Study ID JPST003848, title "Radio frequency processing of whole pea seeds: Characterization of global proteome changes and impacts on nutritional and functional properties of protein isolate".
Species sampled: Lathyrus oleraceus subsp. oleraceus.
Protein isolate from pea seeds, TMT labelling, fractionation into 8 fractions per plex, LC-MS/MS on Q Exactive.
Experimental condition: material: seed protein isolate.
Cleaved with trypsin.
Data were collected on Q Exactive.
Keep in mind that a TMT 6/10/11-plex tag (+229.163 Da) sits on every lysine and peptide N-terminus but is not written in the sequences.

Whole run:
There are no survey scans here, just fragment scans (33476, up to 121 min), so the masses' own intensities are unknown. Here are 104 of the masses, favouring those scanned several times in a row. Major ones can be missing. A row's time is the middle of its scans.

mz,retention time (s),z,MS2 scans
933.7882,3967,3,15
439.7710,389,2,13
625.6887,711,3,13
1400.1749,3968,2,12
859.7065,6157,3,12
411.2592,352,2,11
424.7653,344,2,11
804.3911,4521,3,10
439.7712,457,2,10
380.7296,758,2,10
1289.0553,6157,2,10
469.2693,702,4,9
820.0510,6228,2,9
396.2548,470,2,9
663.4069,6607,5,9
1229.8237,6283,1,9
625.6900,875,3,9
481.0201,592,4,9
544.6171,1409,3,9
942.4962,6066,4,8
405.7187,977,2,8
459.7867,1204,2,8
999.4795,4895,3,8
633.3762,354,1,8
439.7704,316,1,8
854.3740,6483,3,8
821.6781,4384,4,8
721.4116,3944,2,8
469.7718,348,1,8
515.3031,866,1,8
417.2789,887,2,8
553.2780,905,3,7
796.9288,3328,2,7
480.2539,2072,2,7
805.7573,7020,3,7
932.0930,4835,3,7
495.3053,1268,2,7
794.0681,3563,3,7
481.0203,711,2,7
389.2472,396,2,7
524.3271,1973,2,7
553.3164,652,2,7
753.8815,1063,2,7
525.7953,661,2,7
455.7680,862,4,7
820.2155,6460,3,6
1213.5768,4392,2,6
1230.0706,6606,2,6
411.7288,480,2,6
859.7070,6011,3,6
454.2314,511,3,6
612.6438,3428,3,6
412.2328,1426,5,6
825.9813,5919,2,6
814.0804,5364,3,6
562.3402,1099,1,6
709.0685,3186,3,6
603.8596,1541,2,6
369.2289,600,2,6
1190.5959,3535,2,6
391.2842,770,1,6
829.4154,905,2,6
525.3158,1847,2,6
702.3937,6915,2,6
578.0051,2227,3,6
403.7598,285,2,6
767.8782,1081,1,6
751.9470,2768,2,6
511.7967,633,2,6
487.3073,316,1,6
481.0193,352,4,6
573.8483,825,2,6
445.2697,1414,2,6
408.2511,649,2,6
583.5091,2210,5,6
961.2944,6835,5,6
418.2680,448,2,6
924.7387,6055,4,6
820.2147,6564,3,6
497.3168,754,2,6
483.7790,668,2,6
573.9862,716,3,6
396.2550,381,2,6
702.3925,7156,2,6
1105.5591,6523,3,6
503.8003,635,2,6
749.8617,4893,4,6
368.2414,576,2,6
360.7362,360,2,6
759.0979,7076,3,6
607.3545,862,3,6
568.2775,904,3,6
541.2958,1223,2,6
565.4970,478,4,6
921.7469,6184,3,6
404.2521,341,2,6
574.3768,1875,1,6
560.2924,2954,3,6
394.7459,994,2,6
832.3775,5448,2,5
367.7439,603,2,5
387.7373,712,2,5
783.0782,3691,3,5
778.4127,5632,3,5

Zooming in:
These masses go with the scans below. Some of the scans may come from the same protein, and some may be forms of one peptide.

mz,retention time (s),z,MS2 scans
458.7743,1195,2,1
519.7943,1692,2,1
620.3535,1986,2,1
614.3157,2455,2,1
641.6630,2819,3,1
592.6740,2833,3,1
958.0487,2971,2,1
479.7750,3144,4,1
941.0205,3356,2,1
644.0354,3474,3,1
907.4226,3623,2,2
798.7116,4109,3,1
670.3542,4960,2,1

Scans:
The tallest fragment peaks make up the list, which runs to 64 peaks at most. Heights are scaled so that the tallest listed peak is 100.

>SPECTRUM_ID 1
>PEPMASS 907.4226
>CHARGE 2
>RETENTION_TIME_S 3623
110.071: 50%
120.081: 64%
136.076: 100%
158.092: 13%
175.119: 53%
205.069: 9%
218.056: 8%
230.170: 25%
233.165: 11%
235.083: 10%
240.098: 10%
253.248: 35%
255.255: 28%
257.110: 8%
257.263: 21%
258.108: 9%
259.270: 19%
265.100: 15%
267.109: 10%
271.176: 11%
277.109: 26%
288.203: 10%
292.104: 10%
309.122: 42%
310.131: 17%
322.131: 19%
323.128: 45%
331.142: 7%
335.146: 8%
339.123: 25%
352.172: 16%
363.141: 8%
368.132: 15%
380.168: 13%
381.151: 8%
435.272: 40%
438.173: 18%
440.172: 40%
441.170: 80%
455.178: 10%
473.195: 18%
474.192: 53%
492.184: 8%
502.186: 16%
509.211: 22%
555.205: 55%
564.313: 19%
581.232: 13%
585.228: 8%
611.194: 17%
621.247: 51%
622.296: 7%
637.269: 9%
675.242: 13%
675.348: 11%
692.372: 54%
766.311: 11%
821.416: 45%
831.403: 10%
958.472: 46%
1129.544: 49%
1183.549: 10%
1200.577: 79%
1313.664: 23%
Rank 1: no confident match

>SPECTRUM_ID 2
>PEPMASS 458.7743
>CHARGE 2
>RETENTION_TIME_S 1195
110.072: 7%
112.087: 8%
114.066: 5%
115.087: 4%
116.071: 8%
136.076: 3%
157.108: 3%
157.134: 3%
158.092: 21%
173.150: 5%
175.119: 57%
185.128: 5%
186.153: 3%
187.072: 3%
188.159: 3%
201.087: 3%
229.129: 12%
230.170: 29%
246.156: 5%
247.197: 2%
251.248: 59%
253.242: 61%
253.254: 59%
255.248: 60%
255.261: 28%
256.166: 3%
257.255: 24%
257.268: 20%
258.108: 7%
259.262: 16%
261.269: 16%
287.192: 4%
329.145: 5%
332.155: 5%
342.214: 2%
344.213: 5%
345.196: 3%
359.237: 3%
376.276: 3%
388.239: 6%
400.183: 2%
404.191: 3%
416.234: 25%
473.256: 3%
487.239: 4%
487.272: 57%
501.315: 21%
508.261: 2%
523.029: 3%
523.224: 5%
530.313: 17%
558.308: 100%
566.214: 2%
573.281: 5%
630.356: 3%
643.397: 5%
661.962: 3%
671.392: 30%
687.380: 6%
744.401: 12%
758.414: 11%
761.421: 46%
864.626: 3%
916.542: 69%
Rank 1: GEAALAR
ID confidence: confident, 99%
Alternative assignments: none in contention
Protein: 60S ribosomal protein L13a-4 (KIW84_021002, A0A9D4Y6M9)
Fragment annotation:
immonium R-NH3 112.087
y1-H2O 157.108
y1-NH3 158.092
y1 175.119
y2-NH3 229.129
intact tag 230.170
y2 246.156
internal-AAL 256.166
b1 287.192
y3-NH3 342.214
y3 359.237
a2 388.239
b2 416.234
b3 487.272
y5 501.315
a4 530.313
b4 558.308
y6 630.356
a5 643.397
b5 671.392
parent 916.542

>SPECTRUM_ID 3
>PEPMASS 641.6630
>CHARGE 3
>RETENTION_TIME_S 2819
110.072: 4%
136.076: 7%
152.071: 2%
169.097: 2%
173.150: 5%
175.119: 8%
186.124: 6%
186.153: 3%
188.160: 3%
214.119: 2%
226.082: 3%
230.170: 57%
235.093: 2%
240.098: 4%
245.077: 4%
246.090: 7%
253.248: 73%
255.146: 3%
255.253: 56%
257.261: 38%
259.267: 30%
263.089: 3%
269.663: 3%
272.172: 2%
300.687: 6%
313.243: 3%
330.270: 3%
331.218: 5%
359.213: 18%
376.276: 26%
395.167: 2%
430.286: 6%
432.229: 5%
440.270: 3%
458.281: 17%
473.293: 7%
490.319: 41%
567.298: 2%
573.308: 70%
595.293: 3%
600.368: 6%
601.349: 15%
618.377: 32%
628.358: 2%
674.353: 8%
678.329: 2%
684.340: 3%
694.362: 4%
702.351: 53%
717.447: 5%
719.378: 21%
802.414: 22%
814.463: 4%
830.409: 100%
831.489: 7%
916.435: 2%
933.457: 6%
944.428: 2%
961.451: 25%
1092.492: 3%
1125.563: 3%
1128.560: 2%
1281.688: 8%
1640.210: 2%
Rank 1: EVDEQMMNVQNK
ID confidence: confident, 99%
Alternative assignments: none in contention
Protein: Tubulin beta-1 chain (TUBB1, P29500) (or a close relative)
Fragment annotation:
internal-NV-CO 186.124
internal-NV 214.119
intact tag 230.170
internal-MM-CO 235.093
internal-DE 245.077
internal-MN 246.090
internal-MM 263.089
a1 331.218
b1 359.213
y1 376.276
a2 430.286
b2-H2O 440.270
b2 458.281
y2-NH3 473.293
y2 490.319
b3 573.308
y3-H2O 600.368
y3-NH3 601.349
y3 618.377
a4 674.353
b4-H2O 684.340
b4 702.351
y4 717.447
a5 802.414
y5-NH3 814.463
b5 830.409
y5 831.489
a6 933.457
b6-NH3 944.428
b6 961.451
b7 1092.492

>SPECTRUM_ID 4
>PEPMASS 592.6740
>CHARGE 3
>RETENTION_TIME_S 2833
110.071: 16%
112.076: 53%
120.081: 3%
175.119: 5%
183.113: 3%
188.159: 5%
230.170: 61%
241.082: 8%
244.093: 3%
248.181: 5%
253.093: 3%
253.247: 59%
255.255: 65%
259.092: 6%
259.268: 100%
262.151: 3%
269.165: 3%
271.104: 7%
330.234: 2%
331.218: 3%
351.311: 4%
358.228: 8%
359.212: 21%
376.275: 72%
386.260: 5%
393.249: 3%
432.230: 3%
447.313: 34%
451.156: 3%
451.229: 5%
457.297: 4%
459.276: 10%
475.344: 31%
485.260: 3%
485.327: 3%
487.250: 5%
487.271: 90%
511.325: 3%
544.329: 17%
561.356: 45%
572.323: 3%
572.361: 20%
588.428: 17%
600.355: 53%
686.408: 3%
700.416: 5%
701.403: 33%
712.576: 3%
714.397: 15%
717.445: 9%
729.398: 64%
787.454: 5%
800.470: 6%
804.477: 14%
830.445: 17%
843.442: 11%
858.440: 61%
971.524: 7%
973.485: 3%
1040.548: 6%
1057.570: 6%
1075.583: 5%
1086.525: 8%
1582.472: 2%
Rank 1: GEALENITQDVK at M+1
ID confidence: confident, 98%
Alternative assignments: none in contention
Protein: Polyribonucleotide nucleotidyltransferase 2, mitochondrial (KIW84_015116, A0A9D5BPF4)
Fragment annotation:
intact tag 230.170
y1 376.275
a3 459.276
y2 475.344
b3 487.271
y3-H2O 572.361
b4 600.355
y4-H2O 700.416
y4-NH3 701.403
b5 729.398
b6 843.442
b8-NH3 1040.548
b8 1057.570

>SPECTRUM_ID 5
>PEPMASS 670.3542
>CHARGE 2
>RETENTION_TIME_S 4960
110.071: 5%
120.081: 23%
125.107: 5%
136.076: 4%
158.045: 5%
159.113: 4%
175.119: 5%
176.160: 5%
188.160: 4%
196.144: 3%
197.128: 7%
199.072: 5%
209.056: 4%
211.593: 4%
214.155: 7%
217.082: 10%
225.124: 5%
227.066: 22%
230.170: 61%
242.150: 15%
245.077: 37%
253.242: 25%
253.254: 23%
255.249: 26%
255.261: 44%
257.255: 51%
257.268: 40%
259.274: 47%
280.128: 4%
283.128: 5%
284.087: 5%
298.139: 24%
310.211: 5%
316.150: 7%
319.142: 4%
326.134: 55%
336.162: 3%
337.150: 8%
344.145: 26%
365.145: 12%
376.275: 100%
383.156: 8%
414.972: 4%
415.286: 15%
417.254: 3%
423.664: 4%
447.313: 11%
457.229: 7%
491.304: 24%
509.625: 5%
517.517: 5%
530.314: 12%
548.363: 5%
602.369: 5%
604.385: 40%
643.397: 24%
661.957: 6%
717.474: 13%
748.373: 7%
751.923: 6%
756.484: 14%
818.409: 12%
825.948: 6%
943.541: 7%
Rank 1: unidentified

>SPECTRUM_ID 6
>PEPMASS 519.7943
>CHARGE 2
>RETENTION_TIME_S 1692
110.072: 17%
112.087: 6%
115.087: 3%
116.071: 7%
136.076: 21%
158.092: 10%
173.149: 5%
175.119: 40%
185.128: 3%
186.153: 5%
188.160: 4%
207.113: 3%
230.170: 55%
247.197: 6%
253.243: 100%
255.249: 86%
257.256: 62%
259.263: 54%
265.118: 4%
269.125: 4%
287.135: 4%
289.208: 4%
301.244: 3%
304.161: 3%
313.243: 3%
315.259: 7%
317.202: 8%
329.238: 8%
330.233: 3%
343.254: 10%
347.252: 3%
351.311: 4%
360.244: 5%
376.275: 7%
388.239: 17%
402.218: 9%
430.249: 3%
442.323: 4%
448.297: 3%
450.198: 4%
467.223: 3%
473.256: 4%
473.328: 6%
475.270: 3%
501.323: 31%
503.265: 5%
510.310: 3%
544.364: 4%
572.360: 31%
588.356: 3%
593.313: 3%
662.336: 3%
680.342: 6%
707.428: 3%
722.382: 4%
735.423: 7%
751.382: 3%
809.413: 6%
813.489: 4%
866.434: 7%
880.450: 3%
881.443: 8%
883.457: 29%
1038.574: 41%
Rank 1: SALAYER
ID confidence: confident, 99%
Alternative assignments: none in contention
Protein: 60S ribosomal protein L13a-4 (KIW84_021002, A0A9D4Y6M9)
Fragment annotation:
immonium R-NH3 112.087
immonium Y 136.076
y1-NH3 158.092
y1 175.119
intact tag 230.170
y2-NH3 287.135
a1 289.208
y2 304.161
b1 317.202
a2 360.244
b2 388.239
y3-NH3 450.198
y3 467.223
a3 473.328
b3 501.323
a4 544.364
b4 572.360
a5 707.428
y6 722.382
b5 735.423
parent 1038.574

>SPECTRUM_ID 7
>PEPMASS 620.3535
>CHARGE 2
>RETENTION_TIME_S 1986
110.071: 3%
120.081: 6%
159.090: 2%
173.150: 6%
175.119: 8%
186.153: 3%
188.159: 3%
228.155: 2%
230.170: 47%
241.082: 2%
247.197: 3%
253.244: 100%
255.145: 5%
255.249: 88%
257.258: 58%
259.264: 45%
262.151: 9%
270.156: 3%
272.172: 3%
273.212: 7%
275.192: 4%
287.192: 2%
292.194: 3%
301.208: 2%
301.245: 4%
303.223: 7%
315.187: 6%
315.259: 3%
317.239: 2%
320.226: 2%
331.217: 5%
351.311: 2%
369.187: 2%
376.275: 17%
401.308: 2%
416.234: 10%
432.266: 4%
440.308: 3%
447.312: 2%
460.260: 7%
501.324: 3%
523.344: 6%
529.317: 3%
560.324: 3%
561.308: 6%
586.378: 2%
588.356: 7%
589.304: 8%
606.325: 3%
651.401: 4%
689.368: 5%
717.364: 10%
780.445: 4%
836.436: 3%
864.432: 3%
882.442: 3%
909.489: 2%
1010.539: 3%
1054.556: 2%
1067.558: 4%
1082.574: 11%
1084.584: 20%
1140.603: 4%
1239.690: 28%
Rank 1: no reliable match

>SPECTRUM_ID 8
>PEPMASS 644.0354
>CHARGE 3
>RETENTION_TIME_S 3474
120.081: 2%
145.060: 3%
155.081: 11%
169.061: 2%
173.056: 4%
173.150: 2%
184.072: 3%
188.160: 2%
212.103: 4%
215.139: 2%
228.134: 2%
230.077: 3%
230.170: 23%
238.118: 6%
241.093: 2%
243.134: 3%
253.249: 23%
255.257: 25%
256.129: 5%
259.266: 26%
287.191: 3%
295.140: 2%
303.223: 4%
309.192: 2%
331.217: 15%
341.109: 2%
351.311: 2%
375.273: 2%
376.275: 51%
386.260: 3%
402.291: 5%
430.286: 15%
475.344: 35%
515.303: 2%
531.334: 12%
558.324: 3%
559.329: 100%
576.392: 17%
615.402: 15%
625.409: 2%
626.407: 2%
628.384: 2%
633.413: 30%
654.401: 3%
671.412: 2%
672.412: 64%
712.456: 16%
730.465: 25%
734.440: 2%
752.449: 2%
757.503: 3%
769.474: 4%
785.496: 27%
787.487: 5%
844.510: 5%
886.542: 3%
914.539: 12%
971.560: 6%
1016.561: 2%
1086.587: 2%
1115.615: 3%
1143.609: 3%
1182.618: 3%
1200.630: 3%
Rank 1: TVEILEGN[Deamidated]GGPGTVK
ID confidence: confident, 99%
Alternative assignments: none in contention
Protein: ABA-responsive protein ABR18 (Q06930)
Fragment annotation:
internal-GN[Deamidated]-CO 145.060
internal-GP 155.081
internal-GN[Deamidated] 173.056
internal-GGP 212.103
internal-EI-CO 215.139
internal-GN[Deamidated]G 230.077
intact tag 230.170
internal-PGT-H2O 238.118
internal-EI 243.134
internal-PGT 256.129
a1 303.223
b1 331.217
y1 376.275
a2 402.291
b2 430.286
y2 475.344
a3 531.334
b3 559.329
y3 576.392
y4-H2O 615.402
y4 633.413
b4-H2O 654.401
b4 672.412
y5-H2O 712.456
y5 730.465
a5 757.503
y6-H2O 769.474
b5 785.496
y6 787.487
y7 844.510
a6 886.542
b6 914.539
b7 971.560
y9 1016.561
b8 1086.587
a9 1115.615
b9 1143.609
b10-H2O 1182.618
b10 1200.630

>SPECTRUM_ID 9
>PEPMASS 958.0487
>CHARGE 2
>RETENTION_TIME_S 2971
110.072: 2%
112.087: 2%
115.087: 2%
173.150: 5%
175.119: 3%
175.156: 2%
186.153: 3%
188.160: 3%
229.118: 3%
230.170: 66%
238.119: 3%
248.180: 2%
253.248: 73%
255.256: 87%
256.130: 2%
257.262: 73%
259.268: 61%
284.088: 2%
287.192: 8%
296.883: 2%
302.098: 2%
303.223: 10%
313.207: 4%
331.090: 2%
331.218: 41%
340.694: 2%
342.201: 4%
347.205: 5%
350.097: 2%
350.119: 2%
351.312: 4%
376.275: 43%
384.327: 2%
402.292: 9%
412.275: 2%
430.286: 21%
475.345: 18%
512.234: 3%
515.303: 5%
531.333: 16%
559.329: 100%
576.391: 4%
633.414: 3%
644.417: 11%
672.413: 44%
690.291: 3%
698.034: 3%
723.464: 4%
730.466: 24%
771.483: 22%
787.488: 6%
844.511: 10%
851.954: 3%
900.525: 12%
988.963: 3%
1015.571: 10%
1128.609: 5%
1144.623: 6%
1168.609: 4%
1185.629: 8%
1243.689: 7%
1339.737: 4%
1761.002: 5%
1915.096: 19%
Rank 1: TVEIVEGNGGPGTVK
ID confidence: confident, 99%
Alternative assignments: none in contention
Protein: a variant or close relative of ABA-responsive protein ABR18 (Q06930)
Fragment annotation:
internal-VE 229.118
intact tag 230.170
internal-PGT-H2O 238.119
internal-PGT 256.130
a1 303.223
b1 331.218
internal-VEI 342.201
y1 376.275
a2 402.292
b2-H2O 412.275
b2 430.286
y2 475.345
a3 531.333
b3 559.329
y3 576.391
y4 633.414
a4 644.417
b4 672.413
y5 730.466
b5 771.483
y6 787.488
y7 844.511
b6 900.525
y9 1015.571
b9 1128.609
y10 1144.623
b10-NH3 1168.609
b10 1185.629
y11 1243.689
y12-NH3 1339.737
parent 1915.096

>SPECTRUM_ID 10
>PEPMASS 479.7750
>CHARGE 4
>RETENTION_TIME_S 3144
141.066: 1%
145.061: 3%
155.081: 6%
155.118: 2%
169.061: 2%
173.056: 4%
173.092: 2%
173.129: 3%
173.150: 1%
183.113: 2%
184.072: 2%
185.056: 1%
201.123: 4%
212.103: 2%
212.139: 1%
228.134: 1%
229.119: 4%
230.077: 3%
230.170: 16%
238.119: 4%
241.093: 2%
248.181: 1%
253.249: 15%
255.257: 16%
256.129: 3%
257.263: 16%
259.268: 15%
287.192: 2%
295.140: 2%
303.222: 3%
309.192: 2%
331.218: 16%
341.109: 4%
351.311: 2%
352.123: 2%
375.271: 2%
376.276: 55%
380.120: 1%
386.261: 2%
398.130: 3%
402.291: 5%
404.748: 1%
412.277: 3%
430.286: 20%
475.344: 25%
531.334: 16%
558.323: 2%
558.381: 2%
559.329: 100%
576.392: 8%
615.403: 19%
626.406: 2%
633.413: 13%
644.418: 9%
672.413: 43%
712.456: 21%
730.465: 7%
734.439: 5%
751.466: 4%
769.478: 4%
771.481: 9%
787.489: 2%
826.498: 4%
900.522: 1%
Against scan 9, this peptide measures about 0.99 Da heavier. Shared peaks include scan 9's b5, b6, y1, y2, y3, y4, y5 and y6.
Rank 1: TVEIVEGN[Deamidated]GGPGTVK
ID confidence: probable, 90%
Alternative assignments: none in contention
Protein: a variant or close relative of ABA-responsive protein ABR18 (Q06930)
Fragment annotation:
internal-GN[Deamidated]-CO 145.061
internal-GP 155.081
internal-GN[Deamidated] 173.056
internal-TV-CO 173.129
internal-TV-H2O 183.113
internal-TV 201.123
internal-GGP 212.103
internal-VE 229.119
internal-GN[Deamidated]G 230.077
intact tag 230.170
internal-PGT-H2O 238.119
internal-PGT 256.129
a1 303.222
b1 331.218
y1 376.276
a2 402.291
b2-H2O 412.277
b2 430.286
y2 475.344
a3 531.334
y3-H2O 558.381
b3 559.329
y3 576.392
y4-H2O 615.403
y4 633.413
a4 644.418
b4 672.413
y5-H2O 712.456
y5 730.465
y6-H2O 769.478
b5 771.481
y6 787.489
y7-H2O 826.498
b6 900.522

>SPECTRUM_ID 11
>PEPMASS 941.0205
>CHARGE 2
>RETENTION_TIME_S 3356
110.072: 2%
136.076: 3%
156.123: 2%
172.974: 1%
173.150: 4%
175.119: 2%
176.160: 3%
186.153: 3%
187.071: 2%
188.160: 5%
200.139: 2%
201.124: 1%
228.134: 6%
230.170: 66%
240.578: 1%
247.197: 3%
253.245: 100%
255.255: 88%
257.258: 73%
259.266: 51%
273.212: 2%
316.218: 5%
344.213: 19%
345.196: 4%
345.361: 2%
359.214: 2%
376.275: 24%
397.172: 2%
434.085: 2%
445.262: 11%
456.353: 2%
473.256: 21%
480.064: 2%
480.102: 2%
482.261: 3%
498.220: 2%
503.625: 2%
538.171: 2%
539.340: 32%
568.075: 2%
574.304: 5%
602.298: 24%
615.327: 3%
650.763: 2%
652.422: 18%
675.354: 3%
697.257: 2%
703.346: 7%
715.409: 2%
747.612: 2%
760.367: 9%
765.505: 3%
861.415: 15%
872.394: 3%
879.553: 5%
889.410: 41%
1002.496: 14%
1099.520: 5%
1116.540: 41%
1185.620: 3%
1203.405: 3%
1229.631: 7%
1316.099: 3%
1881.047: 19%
Rank 1: NEETGEINIIYK
ID confidence: confident, 99%
Alternative assignments: none in contention
Protein: Ribosome-binding factor psrp1 (KIW84_052247, A0A9D4WRL9)
Fragment annotation:
immonium Y 136.076
intact tag 230.170
a1 316.218
b1 344.213
y1 376.275
a2 445.262
b2 473.256
y2 539.340
a3 574.304
b3 602.298
y3 652.422
a4 675.354
b4 703.346
b5 760.367
y4 765.505
a6 861.415
y5 879.553
b6 889.410
b7 1002.496
b8-NH3 1099.520
b8 1116.540
b9 1229.631
parent 1881.047

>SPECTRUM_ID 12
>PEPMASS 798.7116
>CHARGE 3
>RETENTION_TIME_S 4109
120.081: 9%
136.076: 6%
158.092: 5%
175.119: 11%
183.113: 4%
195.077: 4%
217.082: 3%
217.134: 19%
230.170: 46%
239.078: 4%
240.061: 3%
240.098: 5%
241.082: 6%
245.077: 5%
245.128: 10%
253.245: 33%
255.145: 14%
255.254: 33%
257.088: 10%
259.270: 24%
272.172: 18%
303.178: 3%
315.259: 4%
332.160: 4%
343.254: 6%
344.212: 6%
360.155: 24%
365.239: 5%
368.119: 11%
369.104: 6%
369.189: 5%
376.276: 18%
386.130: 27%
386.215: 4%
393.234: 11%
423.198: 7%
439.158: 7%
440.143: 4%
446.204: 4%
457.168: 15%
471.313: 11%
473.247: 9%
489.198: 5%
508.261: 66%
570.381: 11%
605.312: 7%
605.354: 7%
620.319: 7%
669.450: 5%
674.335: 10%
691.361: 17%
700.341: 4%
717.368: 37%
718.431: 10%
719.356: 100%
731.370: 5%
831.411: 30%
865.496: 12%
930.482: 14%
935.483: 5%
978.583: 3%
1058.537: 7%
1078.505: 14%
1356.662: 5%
Rank 1: YDPNPFDEEQVNPFSNPR
ID confidence: confident, 99%
Alternative assignments: none in contention
Protein: Secretory carrier-associated membrane protein (PSAM2, Q9ZTX0)
Fragment annotation:
immonium F 120.081
immonium Y 136.076
y1-NH3 158.092
y1 175.119
internal-DE-CO 217.082
internal-PF-CO 217.134
intact tag 230.170
internal-DE 245.077
internal-PF 245.128
y2-NH3 255.145
y2 272.172
internal-PFS 332.160
internal-PFD 360.155
a1 365.239
y3-NH3 369.189
y3 386.215
b1 393.234
internal-NPFS 446.204
y4 473.247
internal-PFDE 489.198
b2 508.261
b3 605.312
y5 620.319
a4 691.361
y6-NH3 700.341
y6 717.368
b4 719.356
y7 831.411
y8 930.482
y9 1058.537
b7 1078.505

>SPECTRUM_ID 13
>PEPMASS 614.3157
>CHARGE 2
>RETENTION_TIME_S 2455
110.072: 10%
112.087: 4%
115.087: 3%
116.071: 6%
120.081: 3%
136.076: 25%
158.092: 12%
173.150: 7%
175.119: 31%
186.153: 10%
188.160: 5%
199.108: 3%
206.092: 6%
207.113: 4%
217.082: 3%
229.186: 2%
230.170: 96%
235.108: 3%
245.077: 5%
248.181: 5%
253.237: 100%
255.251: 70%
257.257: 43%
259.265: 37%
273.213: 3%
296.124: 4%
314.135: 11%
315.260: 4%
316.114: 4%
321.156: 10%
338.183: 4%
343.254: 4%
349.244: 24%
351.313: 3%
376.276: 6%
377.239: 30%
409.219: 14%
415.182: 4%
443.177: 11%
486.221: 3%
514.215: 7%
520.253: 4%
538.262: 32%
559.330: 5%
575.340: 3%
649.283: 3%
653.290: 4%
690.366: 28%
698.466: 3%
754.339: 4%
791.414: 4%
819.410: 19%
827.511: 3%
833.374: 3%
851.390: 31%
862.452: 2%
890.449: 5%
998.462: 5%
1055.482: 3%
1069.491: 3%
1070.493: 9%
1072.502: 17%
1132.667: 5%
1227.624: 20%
Rank 1: FPTDEAYR
ID confidence: confident, 99%
Alternative assignments: none in contention
Protein: Protein cypro4 (KIW84_073193, A0A9D4VMZ6)
Fragment annotation:
immonium R-NH3 112.087
immonium F 120.081
immonium Y 136.076
y1-NH3 158.092
y1 175.119
intact tag 230.170
internal-PTD-H2O 296.124
internal-PTD 314.135
internal-DEA 316.114
y2-NH3 321.156
y2 338.183
a1 349.244
b1 377.239
y3 409.219
internal-PTDE 443.177
internal-PTDEA 514.215
y4-H2O 520.253
y4 538.262
b3 575.340
y5 653.290
b4 690.366
y6 754.339
a5 791.414
b5 819.410
y7-H2O 833.374
y7 851.390
a6 862.452
b6 890.449
parent 1227.624

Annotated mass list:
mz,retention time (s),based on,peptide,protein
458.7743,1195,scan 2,GEAALAR,60S ribosomal protein L13a-4 (A0A9D4Y6M9)
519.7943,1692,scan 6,SALAYER,60S ribosomal protein L13a-4 (A0A9D4Y6M9)
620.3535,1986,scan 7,no label,-
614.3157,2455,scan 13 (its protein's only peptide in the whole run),FPTDEAYR,Protein cypro4 (A0A9D4VMZ6) (rests on one peptide)
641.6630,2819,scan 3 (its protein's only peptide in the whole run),EVDEQMMNVQNK,TUBB1 (or a close relative) (rests on one peptide)
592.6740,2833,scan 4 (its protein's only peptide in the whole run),GEALENITQDVK at M+1,"Polyribonucleotide nucleotidyltransferase 2, mitochondrial (A0A9D5BPF4) (rests on one peptide)"
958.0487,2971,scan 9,TVEIVEGNGGPGTVK,a variant or close relative of ABA-responsive protein ABR18 (Q06930)
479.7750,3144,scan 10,TVEIVEGN[Deamidated]GGPGTVK,a variant or close relative of ABA-responsive protein ABR18 (Q06930)
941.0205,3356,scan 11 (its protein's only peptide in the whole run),NEETGEINIIYK,Ribosome-binding factor psrp1 (A0A9D4WRL9) (rests on one peptide)
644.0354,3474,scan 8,TVEILEGN[Deamidated]GGPGTVK,ABA-responsive protein ABR18 (Q06930)
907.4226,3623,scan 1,no label,-
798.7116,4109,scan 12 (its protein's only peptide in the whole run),YDPNPFDEEQVNPFSNPR,PSAM2 (rests on one peptide)
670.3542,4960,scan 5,no label,-

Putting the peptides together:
- Scans 2 and 6: 2 peptides of 60S ribosomal protein L13a-4 (KIW84_021002, A0A9D4Y6M9). These scans cover residues 100-106 and 169-175 of its 206 residues.
- Scans 8, 9 and 10: 2 peptides of ABA-responsive protein ABR18 (Q06930) or of its close relatives.